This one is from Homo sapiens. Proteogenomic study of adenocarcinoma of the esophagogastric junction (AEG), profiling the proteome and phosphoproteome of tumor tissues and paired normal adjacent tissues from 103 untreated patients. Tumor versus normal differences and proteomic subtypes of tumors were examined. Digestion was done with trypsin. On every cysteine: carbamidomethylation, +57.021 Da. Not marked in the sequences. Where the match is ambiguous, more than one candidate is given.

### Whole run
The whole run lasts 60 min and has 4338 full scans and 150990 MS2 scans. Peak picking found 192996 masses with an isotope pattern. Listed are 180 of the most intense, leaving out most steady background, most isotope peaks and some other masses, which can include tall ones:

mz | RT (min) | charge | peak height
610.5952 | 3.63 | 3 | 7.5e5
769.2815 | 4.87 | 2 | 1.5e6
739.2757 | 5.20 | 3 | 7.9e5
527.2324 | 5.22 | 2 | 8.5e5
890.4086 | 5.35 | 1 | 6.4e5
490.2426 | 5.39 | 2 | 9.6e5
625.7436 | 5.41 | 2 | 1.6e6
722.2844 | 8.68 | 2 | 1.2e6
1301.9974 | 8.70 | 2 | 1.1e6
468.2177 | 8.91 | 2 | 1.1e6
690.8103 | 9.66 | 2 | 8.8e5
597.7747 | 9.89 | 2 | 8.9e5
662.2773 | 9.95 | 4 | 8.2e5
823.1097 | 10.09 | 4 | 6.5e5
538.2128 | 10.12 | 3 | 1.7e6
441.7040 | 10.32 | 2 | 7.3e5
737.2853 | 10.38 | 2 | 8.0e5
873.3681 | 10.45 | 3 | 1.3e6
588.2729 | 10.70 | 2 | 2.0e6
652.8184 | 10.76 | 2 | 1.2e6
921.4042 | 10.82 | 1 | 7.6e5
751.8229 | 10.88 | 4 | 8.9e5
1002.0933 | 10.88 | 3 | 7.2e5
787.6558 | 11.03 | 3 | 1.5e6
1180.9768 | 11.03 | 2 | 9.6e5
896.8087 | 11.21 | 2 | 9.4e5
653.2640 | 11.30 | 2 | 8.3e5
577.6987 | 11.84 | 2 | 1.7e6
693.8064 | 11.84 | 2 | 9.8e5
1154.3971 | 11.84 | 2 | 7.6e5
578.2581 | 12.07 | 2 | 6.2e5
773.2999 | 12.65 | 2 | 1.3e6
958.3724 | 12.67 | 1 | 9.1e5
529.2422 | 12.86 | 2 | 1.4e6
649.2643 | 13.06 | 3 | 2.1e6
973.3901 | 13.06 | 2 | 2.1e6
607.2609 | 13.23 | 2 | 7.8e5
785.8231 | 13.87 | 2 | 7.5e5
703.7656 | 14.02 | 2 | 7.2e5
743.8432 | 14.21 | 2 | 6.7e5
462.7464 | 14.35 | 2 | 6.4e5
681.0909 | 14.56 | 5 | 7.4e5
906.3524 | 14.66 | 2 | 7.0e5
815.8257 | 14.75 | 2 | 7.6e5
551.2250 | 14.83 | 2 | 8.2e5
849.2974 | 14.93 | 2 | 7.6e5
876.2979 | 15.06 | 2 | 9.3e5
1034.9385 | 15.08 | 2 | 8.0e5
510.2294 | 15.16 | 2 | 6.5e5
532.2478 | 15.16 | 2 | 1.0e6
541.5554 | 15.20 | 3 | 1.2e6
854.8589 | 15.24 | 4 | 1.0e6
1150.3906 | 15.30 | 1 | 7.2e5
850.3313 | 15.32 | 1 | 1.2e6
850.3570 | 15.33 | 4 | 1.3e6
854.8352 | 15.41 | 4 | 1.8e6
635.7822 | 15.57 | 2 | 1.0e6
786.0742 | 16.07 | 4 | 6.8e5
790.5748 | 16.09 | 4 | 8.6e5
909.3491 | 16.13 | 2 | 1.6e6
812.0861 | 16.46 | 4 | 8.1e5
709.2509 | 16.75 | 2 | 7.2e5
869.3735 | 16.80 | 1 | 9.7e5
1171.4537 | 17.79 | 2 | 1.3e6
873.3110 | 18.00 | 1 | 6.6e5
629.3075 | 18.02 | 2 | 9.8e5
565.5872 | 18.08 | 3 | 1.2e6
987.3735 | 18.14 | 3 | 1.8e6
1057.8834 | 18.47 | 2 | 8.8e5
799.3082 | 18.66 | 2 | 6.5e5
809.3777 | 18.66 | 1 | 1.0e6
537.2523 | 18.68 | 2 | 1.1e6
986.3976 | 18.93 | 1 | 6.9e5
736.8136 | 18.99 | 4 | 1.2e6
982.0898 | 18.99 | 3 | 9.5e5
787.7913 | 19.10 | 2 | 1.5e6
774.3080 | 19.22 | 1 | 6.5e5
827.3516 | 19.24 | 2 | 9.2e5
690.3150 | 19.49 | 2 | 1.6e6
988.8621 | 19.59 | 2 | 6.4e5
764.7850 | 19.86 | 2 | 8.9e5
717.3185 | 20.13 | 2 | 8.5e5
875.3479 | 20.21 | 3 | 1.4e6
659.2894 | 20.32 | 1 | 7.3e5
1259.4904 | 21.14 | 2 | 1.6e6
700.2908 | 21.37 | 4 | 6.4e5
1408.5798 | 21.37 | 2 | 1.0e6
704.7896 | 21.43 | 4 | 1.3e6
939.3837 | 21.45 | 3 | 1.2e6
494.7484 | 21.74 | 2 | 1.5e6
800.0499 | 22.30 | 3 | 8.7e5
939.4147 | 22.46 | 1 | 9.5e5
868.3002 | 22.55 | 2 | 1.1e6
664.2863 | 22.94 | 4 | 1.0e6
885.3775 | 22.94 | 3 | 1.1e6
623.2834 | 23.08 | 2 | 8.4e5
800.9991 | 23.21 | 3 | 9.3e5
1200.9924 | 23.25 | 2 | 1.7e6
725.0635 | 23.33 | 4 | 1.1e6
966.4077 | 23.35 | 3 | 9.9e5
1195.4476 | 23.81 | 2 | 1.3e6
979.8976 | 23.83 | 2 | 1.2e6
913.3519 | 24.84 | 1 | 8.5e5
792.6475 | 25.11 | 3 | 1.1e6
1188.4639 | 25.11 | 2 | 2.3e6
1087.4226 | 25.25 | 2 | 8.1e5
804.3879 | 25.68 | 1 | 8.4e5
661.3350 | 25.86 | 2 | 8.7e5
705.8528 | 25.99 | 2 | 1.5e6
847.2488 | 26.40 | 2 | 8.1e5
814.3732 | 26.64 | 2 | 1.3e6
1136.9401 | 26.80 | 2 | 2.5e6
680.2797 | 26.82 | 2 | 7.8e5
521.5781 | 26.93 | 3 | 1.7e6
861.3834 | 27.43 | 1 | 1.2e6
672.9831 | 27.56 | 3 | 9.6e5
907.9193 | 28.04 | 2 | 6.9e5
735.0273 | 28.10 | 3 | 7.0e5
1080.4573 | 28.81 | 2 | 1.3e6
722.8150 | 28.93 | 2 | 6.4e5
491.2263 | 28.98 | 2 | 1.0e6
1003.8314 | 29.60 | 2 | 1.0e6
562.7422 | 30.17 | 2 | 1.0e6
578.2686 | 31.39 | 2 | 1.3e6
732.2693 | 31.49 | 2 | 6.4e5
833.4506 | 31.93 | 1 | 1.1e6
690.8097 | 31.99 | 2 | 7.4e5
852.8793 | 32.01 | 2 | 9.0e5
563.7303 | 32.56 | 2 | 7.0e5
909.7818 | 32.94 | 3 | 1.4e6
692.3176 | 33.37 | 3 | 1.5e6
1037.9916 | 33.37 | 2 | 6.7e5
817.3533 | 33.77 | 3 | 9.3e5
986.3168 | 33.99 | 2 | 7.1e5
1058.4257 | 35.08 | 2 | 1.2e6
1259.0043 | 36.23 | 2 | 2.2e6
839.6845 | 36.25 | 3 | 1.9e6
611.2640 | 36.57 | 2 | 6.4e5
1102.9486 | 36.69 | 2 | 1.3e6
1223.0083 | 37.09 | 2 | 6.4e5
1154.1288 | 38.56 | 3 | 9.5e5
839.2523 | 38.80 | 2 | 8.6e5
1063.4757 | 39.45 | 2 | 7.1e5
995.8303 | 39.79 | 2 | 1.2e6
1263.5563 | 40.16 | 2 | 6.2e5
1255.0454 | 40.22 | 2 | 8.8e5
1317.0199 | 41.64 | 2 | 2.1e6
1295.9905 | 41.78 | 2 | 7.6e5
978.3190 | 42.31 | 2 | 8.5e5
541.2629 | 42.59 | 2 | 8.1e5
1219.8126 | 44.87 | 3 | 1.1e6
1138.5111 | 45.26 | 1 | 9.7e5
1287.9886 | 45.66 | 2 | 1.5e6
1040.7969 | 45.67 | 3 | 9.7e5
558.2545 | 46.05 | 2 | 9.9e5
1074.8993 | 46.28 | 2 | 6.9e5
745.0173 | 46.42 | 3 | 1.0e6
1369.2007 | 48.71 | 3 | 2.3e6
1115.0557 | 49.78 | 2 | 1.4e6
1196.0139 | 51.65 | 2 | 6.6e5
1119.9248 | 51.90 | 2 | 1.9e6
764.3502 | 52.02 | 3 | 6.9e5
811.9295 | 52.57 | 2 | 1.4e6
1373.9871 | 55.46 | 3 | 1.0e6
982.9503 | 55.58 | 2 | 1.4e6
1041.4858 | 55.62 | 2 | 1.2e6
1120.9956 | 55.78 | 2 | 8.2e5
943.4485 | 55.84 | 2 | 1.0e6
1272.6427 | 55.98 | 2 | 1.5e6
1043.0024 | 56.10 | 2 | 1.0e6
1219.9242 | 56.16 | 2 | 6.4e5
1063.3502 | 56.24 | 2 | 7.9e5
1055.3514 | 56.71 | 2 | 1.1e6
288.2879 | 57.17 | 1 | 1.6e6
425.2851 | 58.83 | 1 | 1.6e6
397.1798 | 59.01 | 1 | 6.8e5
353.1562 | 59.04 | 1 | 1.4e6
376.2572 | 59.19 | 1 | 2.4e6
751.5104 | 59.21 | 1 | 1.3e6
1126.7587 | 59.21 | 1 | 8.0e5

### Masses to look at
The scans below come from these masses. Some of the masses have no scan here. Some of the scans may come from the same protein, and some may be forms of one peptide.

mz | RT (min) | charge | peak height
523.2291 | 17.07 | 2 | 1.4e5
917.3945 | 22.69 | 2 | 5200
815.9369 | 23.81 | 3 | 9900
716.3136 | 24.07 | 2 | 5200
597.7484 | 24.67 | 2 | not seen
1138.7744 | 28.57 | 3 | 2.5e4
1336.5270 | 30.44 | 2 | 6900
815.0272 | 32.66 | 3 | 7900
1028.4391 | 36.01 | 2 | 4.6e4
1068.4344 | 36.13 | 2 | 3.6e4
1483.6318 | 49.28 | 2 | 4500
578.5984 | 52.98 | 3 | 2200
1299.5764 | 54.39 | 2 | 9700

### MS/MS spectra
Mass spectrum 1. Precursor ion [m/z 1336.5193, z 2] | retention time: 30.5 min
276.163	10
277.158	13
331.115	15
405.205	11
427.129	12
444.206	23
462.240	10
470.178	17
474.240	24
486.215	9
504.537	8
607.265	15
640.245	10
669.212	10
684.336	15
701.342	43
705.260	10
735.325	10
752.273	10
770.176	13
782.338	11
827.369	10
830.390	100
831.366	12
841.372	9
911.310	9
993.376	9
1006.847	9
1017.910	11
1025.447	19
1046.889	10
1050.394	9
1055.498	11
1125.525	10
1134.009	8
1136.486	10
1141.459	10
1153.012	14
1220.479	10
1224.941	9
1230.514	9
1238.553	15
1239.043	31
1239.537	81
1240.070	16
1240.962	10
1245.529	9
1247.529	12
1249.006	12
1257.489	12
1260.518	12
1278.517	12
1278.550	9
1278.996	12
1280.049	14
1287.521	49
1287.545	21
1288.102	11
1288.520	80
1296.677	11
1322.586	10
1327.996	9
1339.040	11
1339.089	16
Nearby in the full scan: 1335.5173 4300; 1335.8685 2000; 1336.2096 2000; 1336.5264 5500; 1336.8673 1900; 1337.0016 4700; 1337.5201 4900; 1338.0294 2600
Ranking:
  SENLKEEPQS(+79.97)S(+79.97)EEESMSSVETR (more likely than not, 65%)
  SENLKEEPQSS(+79.97)EEES(+79.97)MSSVETR (less likely, 10%)
  SENLKEEPQS(+79.97)SEEES(+79.97)MSSVETR (less likely, 5%)
Source protein: Chromodomain-helicase-DNA-binding protein 9 (CHD9, Q3L8U1), if the peptide is right
Identified fragments for the leading candidate:
y2: 276.163
y3: 405.205
b4: 444.206
b6: 701.342
b7: 830.390
y9: 1025.447
b9: 1055.498
y10-18: 1136.486
b21-17^2: 1240.962
precursor-98^2: 1287.521
precursor-17^2: 1327.996

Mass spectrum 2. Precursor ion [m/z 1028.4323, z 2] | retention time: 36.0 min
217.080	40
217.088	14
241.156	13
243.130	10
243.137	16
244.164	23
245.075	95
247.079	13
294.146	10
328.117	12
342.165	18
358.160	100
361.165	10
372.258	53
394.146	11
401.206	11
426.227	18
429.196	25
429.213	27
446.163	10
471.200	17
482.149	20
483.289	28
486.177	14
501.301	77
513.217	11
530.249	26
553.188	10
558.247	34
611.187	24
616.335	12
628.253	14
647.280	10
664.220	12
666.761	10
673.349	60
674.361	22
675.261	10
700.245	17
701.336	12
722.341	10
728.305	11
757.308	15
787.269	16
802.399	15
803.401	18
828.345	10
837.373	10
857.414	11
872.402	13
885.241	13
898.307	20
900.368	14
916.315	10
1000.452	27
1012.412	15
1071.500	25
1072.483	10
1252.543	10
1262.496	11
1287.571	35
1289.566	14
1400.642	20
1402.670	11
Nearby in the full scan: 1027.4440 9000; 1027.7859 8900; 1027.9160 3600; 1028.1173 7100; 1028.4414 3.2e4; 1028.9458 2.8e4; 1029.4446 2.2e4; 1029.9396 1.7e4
Ranking:
  DELAELSEAES(+79.97)EGDEKPK (highly likely, 95%)
Source protein: Chromodomain-helicase-DNA-binding protein 9 (CHD9, Q3L8U1)
Identified fragments:
a2: 217.080
y2: 244.164
b2: 245.075
b3: 358.160
y3: 372.258
b4: 429.196
y4-18: 483.289
y4: 501.301
b5: 558.247
y5: 616.335
y6: 673.349
y7: 802.399
y16-98^2: 857.414
y9-98: 1000.452
y10-98: 1071.500
y12-98: 1287.571
y13-98: 1400.642

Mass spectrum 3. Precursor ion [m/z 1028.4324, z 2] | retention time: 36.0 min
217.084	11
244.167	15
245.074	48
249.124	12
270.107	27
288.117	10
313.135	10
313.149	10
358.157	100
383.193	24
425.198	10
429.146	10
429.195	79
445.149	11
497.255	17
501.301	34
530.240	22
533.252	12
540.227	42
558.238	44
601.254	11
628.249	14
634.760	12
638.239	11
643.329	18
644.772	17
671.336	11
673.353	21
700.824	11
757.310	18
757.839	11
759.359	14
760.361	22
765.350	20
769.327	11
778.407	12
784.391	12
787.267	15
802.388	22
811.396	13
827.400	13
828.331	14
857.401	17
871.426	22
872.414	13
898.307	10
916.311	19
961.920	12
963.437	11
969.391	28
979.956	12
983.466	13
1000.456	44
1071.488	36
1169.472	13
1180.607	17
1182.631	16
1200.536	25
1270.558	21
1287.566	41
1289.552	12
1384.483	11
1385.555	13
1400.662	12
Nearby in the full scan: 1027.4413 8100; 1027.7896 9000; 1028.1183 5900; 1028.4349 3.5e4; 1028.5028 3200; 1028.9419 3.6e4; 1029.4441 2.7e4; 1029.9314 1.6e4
Same precursor as scan 2 and at about the same time. Recurring here: that scan's b2, b3, b4, b5, y2, y4, y6 and y7.
Ranking:
  DELAELSEAES(+79.97)EGDEKPK (almost certain, 99%)
Source protein: Chromodomain-helicase-DNA-binding protein 9 (CHD9, Q3L8U1)
Identified fragments:
a2: 217.084
y2: 244.167
b2: 245.074
internal SEA-18: 270.107
internal SEA: 288.117
b3: 358.157
b4: 429.195
y4: 501.301
b5-18: 540.227
b5: 558.238
a6: 643.329
b6: 671.336
y6: 673.353
y13-98^2: 700.824
y14-98^2: 765.350
y7-18: 784.391
y7: 802.388
y16-98^2: 857.401
y8-98: 871.426
y17-18^2: 961.920
y8: 969.391
y9-98: 1000.456
y10-98: 1071.488
y10: 1169.472
y11-98: 1200.536
y12-98: 1287.566
y12: 1385.555
y13-98: 1400.662

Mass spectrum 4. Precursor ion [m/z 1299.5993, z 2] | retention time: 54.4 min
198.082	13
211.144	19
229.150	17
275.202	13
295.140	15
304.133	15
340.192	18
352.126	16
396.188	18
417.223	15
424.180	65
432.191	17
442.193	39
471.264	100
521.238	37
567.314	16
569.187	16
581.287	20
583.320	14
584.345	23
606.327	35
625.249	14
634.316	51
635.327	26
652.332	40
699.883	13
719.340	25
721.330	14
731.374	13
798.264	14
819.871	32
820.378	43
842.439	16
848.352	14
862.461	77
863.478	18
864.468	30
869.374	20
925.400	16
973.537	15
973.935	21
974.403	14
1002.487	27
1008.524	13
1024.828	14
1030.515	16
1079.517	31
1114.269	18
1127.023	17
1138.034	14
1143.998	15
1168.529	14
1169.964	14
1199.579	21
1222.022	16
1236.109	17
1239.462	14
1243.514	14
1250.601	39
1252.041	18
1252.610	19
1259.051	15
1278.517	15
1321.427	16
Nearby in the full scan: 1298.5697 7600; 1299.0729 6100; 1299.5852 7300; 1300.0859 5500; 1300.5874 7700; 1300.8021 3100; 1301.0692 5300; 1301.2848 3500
Ranking:
  EPSQPLPLPSEGS(+79.97)LEDEELPAQR (about even, 60%)
  EPSQPLPLPS(+79.97)EGSLEDEELPAQR (less likely, 30%)
Source protein: E3 ubiquitin-protein ligase SMURF1 (SMURF1, Q9HCE7)
Identified fragments for the leading candidate:
internal PL: 211.144
b4-18: 424.180
b4: 442.193
y4: 471.264
b5-18: 521.238
y5-17: 567.314
internal PLPSEG: 581.287
y5: 584.345
b6-18: 634.316
b6: 652.332
b7-18: 731.374
y15-98^2: 819.871
y15-98^2 isotope: 820.378
y7: 842.439
b8: 862.461
y16^2: 925.400
y17^2: 973.935
y10: 1199.579
precursor-98^2: 1250.601

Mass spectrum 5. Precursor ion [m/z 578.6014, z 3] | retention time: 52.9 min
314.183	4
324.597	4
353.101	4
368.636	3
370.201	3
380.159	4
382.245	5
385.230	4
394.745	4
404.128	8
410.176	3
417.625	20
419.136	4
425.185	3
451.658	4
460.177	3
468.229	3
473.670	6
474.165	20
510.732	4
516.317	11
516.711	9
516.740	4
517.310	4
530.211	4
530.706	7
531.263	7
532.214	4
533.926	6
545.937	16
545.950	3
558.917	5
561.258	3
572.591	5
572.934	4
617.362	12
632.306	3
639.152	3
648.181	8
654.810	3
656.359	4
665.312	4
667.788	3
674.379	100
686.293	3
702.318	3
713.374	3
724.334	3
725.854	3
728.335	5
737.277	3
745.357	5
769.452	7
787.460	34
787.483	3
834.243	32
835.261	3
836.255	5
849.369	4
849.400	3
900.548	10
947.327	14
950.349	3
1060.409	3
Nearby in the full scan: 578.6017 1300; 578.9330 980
Ranking:
  GAIS(+79.97)S(+79.97)EEIIKYAHR (about even, 55%)
Source protein: Mediator of RNA polymerase II transcription subunit 4 (MED4, Q9NPJ6), if the peptide is right
Identified fragments:
precursor-98^3: 545.937
precursor-18^3: 572.591
y10-17^2: 654.810
y5: 674.379
y6: 787.460
b7: 834.243
y7: 900.548
b8: 947.327
b9: 1060.409

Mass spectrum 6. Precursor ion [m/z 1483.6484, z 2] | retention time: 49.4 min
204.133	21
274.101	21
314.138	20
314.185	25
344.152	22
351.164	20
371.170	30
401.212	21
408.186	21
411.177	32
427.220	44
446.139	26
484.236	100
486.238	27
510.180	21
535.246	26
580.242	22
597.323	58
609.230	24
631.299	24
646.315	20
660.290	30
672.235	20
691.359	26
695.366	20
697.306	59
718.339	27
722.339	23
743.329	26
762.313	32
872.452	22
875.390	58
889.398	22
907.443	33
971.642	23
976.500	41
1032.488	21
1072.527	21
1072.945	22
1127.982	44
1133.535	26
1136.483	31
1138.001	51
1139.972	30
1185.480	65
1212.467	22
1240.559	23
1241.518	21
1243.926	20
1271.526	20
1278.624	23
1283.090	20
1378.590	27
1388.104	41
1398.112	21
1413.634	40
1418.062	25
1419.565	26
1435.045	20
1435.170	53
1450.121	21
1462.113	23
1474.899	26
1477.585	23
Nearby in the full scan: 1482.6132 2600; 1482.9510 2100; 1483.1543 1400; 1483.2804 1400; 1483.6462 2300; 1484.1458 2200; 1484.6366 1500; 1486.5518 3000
Ranking:
  LWTSASDQQMTEFSNPS(+79.97)PSTSISAEGK (more likely than not, 80%)
  LWTSASDQQMTEFS(+79.97)NPSPSTSISAEGK (less likely, 5%)
Source protein: Nucleoporin NDC1 (NDC1, Q9BTX1)
Identified fragments for the leading candidate:
y2: 204.133
b3: 401.212
b6: 646.315
y7: 691.359
b7-18: 743.329
b8: 889.398
y10: 976.500
y12: 1240.559
b12: 1378.590

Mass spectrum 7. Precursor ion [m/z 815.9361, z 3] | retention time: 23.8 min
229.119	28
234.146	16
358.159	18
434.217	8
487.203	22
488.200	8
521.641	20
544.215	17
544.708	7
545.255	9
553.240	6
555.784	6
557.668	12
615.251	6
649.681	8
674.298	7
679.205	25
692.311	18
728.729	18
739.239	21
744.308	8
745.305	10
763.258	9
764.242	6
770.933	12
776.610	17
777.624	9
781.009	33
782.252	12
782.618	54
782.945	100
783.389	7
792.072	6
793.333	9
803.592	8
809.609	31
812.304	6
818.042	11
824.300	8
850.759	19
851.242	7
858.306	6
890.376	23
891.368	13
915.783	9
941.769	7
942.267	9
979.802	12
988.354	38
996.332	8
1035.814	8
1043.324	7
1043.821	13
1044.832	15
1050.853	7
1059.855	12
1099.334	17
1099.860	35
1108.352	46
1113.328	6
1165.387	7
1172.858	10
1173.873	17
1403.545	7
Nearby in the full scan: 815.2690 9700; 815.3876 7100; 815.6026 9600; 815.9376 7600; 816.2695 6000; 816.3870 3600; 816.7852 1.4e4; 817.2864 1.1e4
Ranking: not identified

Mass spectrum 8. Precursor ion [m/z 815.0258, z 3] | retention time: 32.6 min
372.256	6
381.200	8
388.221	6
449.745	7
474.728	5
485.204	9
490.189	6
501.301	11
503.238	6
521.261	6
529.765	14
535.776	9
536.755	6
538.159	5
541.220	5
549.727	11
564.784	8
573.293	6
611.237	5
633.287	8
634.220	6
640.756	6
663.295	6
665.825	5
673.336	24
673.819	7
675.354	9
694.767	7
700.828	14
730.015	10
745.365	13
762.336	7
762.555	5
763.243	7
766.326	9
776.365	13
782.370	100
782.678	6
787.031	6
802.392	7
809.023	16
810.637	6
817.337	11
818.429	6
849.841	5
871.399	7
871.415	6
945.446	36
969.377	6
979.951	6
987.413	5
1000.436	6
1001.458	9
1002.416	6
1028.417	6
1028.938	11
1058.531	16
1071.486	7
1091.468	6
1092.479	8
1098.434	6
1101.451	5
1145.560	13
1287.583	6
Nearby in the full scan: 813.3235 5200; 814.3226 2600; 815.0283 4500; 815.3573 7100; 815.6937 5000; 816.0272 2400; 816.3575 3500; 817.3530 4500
Against scan 3, this peptide measures about 387.21 Da heavier. Recurring here: scan 3's y4, y7 and y8. Moved by the same mass: scan 3's b3 to 745.365 (b7 here), b5 to 945.446 (b9 here), b6 to 1058.531 (b10 here).
Ranking:
  SATKDELAELSEAES(+79.97)EGDEKPK (almost certain, 99%)
Source protein: Chromodomain-helicase-DNA-binding protein 9 (CHD9, Q3L8U1)
Identified fragments:
y3: 372.256
b4: 388.221
y8^2: 485.204
y4: 501.301
b5: 503.238
b10-17^2: 521.261
b10^2: 529.765
y9^2: 549.727
b11-17^2: 564.784
b11^2: 573.293
y11-18^2: 640.756
b13^2: 673.336
y13-98^2: 700.828
b7: 745.365
y20^3: 762.336
precursor-98^3: 782.370
y7: 802.392
precursor-18^3: 809.023
y8-98: 871.415
b9: 945.446
y8: 969.377
b19-98^2: 987.413
y18^2: 1028.417
b10: 1058.531
y10-98: 1071.486
b20-18^2: 1091.468
y19^2: 1092.479
y9: 1098.434
b11: 1145.560
y12-98: 1287.583

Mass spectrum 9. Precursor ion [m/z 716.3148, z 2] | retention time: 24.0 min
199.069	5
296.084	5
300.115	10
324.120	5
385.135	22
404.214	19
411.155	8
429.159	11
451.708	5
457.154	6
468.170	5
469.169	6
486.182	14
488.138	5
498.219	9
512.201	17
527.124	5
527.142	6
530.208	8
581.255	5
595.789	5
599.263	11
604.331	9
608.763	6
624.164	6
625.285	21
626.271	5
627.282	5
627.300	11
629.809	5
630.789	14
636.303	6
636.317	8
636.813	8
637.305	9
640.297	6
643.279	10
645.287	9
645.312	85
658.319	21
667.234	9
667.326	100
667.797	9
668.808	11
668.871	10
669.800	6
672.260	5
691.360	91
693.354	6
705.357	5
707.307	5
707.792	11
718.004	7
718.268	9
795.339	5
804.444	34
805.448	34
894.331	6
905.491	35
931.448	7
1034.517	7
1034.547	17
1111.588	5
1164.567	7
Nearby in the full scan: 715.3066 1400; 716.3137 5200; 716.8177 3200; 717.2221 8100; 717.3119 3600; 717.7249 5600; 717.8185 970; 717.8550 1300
Ranking:
  TS(+79.97)EETISTVQEK (about even, 55%)
  T(+79.97)SEETISTVQEK (about even, 40%)
Source protein: Tumor necrosis factor ligand superfamily member 10 (TNFSF10, P50591)
Identified fragments for the leading candidate:
b3-98: 300.115
y3: 404.214
b4-98: 429.159
b4: 527.142
b5-98: 530.208
y5: 604.331
precursor-98^2: 667.326
y6: 691.360
precursor-18^2: 707.307
precursor-17^2: 707.792
y7: 804.444
y7 isotope: 805.448
y8: 905.491
y9: 1034.547

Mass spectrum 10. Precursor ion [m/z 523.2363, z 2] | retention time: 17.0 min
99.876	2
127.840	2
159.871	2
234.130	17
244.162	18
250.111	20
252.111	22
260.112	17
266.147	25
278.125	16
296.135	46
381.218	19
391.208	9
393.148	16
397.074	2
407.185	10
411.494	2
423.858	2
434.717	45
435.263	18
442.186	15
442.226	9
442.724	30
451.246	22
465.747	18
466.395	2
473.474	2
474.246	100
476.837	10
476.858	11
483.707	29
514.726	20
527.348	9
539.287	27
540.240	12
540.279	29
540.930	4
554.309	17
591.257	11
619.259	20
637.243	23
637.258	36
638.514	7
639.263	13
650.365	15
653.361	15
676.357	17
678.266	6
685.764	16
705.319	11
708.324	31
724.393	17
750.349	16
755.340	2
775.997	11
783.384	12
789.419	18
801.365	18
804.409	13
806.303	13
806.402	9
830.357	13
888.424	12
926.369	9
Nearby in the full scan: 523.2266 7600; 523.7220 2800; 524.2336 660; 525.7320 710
Ranking:
  GTHLPES(+79.97)PK (almost certain, 99%)
Source protein: Bromodomain and PHD finger-containing protein 3 (BRPF3, Q9ULD4)
Identified fragments:
y2: 244.162
b3-18: 278.125
b3: 296.135
b4-18: 391.208
y3-18: 393.148
y4-98: 442.226
precursor-98^2: 474.246
precursor-17^2: 514.726
y5-98: 539.287
y5-18: 619.259
y5: 637.258
y6: 750.349
y7-98: 789.419

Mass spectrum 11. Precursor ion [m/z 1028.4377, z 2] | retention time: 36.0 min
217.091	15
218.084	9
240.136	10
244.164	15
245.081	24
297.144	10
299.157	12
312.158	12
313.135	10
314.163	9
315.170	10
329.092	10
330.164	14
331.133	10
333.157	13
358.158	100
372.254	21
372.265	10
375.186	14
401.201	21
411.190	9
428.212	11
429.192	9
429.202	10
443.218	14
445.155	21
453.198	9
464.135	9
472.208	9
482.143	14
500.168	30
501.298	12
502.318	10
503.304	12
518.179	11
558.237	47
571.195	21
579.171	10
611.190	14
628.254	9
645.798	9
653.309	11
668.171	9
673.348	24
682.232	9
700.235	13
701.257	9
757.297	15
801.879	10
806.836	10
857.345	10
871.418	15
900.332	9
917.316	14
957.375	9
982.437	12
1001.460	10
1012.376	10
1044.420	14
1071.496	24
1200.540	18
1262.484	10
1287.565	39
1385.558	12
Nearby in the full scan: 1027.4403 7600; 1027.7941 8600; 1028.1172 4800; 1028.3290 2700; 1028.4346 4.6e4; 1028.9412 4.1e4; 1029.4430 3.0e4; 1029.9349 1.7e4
The same precursor as scan 3 and at about the same time. Shared peaks include scan 3's b2, b3, b4, b5, y2, y4, y6 and y12.
Ranking:
  DELAELSEAES(+79.97)EGDEKPK (almost certain, 99%)
Source protein: Chromodomain-helicase-DNA-binding protein 9 (CHD9, Q3L8U1)
Identified fragments:
y2: 244.164
b2: 245.081
a3: 330.164
b3: 358.158
y3: 372.265
a4: 401.201
b4-18: 411.190
b4: 429.202
y4: 501.298
b5: 558.237
b6-18: 653.309
y6: 673.348
y8-98: 871.418
y10-98: 1071.496
y11-98: 1200.540
y12-98: 1287.565
y12: 1385.558

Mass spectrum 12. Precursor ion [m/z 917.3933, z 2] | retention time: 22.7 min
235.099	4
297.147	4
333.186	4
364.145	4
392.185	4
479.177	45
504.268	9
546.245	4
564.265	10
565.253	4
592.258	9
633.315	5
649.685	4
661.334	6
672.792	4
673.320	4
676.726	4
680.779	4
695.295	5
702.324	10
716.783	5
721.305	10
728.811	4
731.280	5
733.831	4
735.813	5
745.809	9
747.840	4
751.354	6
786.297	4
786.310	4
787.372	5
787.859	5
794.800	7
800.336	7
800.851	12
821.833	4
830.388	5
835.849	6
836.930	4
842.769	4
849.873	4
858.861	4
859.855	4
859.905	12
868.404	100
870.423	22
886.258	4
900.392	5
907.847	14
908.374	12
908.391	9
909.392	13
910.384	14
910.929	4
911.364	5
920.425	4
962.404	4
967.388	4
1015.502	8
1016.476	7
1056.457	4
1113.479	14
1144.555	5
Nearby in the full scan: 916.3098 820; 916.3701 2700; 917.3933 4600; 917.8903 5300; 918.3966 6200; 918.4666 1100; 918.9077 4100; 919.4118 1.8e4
Ranking:
  YAEDIEGKQS(+79.97)EEEVK (almost certain, 99%)
Source protein: Chromodomain-helicase-DNA-binding protein 9 (CHD9, Q3L8U1)
Identified fragments:
b3: 364.145
b4: 479.177
y4: 504.268
a5: 564.265
b5: 592.258
y5: 633.315
y6-98: 702.324
b6: 721.305
y12^2: 735.813
b13-98^2: 745.809
y13-98^2: 751.354
b13-17^2: 786.297
b13^2: 794.800
y13^2: 800.336
y7-98: 830.388
y14^2: 835.849
precursor-98^2: 868.404
precursor-18^2: 908.391
y9-98: 1015.502
b9-18: 1016.476
y8: 1056.457
y9: 1113.479
y10-98: 1144.555

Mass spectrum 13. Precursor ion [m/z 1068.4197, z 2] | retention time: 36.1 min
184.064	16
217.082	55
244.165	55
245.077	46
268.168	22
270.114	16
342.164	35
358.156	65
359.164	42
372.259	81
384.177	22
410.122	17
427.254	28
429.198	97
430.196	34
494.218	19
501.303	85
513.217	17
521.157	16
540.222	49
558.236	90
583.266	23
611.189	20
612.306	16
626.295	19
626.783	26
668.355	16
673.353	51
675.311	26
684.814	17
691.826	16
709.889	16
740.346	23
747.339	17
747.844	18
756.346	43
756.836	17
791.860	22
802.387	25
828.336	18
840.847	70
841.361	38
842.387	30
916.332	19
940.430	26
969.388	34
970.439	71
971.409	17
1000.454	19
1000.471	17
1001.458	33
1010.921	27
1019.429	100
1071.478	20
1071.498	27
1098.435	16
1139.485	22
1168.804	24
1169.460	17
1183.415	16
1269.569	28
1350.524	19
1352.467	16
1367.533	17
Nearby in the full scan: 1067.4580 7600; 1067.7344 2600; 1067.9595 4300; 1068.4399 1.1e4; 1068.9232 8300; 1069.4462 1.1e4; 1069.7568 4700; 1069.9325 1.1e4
Compared with scan 11, this peptide measures about 79.96 Da heavier. The peaks in common include scan 11's b2, b3, b4, b5, y2, y3, y4 and y6.
Ranking:
  DELAELS(+79.97)EAES(+79.97)EGDEKPK (almost certain, 99%)
Source protein: Chromodomain-helicase-DNA-binding protein 9 (CHD9, Q3L8U1)
Identified fragments:
a2: 217.082
y2: 244.165
b2: 245.077
b3: 358.156
y3: 372.259
internal LAEL: 427.254
b4: 429.198
y4: 501.303
b5-18: 540.222
b5: 558.236
y6: 673.353
b7-98: 740.346
y7: 802.387
y15-98^2: 840.847
b9-98: 940.430
y8: 969.388
y9-98: 1000.454
y17^2: 1010.921
precursor-98^2: 1019.429
y10-98: 1071.498
y9: 1098.435
y10: 1169.460
y12-98: 1367.533

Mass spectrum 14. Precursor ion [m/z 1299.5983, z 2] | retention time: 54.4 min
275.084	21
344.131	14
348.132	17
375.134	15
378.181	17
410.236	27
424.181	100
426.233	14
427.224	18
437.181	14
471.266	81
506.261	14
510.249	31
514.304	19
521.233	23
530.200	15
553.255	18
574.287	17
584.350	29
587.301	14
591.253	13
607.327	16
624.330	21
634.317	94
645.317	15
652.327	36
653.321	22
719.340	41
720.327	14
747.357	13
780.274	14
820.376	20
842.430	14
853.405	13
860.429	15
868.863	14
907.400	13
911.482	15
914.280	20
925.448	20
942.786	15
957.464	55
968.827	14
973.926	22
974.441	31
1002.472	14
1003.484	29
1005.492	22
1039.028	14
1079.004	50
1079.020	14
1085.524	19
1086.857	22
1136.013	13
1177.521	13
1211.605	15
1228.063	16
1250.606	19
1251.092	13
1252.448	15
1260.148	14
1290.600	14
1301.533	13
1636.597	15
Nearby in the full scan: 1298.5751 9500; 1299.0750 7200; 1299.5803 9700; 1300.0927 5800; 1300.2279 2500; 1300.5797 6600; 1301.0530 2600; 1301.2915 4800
Ranking:
  EPSQPLPLPSEGS(+79.97)LEDEELPAQR (more likely than not, 75%)
  EPSQPLPLPS(+79.97)EGSLEDEELPAQR (less likely, 15%)
Source protein: E3 ubiquitin-protein ligase SMURF1 (SMURF1, Q9HCE7)
Identified fragments for the leading candidate:
internal LPAQ: 410.236
b4-18: 424.181
internal SQPL: 426.233
y4: 471.266
b5-18: 521.233
y5: 584.350
a6: 624.330
b6-18: 634.317
b6: 652.327
y7: 842.430
y15^2: 868.863
y8: 957.464
y17^2: 973.926
y19^2: 1079.004
precursor-98^2: 1250.606
precursor-18^2: 1290.600

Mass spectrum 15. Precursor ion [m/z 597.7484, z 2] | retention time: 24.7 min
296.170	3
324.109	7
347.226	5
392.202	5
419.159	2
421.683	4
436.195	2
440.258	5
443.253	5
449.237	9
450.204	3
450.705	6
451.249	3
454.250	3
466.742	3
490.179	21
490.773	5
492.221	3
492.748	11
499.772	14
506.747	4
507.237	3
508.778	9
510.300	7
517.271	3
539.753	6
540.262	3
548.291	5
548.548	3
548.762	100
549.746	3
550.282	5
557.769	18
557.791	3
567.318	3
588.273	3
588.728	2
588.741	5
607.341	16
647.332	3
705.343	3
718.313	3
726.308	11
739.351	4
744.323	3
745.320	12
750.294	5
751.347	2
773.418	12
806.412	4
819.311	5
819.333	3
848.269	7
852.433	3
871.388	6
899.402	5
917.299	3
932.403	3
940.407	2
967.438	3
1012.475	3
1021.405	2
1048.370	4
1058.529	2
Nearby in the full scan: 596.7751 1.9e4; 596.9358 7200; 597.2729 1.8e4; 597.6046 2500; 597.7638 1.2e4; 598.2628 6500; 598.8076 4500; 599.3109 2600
Ranking:
  RS(+79.97)PS(+79.97)PYSLK (almost certain, 99%)
Source protein: Bromodomain and PHD finger-containing protein 3 (BRPF3, Q9ULD4)
Identified fragments:
b2: 324.109
y3: 347.226
b7-98^2: 419.159
y7^2: 436.195
b4-98: 490.179
y4: 510.300
precursor-98^2: 548.762
precursor-18^2: 588.741
y5: 607.341
b6-98: 750.294
y7-98: 773.418
b6: 848.269
y7: 871.388
b7-18: 917.299
y8-98: 940.407
b8: 1048.370

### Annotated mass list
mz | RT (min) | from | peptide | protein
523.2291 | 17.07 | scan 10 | GTHLPES(+79.97)PK | BRPF3
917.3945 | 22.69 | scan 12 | YAEDIEGKQS(+79.97)EEEVK | CHD9
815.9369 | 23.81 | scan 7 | unknown | -
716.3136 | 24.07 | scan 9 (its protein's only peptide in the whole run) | TS(+79.97)EETISTVQEK (site uncertain) | TNFSF10 (rests on one peptide)
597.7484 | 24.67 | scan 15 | RS(+79.97)PS(+79.97)PYSLK | BRPF3
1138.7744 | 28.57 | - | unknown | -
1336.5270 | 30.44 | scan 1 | SENLKEEPQS(+79.97)S(+79.97)EEESMSSVETR (uncertain) | CHD9, if the peptide is right
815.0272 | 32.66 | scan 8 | SATKDELAELSEAES(+79.97)EGDEKPK | CHD9
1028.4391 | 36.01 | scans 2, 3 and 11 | DELAELSEAES(+79.97)EGDEKPK | CHD9
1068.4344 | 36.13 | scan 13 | DELAELS(+79.97)EAES(+79.97)EGDEKPK | CHD9
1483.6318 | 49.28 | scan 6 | LWTSASDQQMTEFSNPS(+79.97)PSTSISAEGK (site uncertain) | NDC1
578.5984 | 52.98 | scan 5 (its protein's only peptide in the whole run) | GAIS(+79.97)S(+79.97)EEIIKYAHR (uncertain) | MED4, if the peptide is right (rests on one peptide)
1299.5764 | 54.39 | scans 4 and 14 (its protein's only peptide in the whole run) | EPSQPLPLPSEGS(+79.97)LEDEELPAQR (site uncertain) | SMURF1 (rests on one peptide)

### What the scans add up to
- Scans 2, 3, 8, 11, 12 and 13: 3 peptides of Chromodomain-helicase-DNA-binding protein 9 (CHD9, Q3L8U1). These scans cover residues 645-659 and 1458-1479 of its 2897 residues. Scan 1 may belong here too.
- Scans 10 and 15: 2 peptides of Bromodomain and PHD finger-containing protein 3 (BRPF3, Q9ULD4). These scans cover residues 16-24 and 707-715 of its 1205 residues.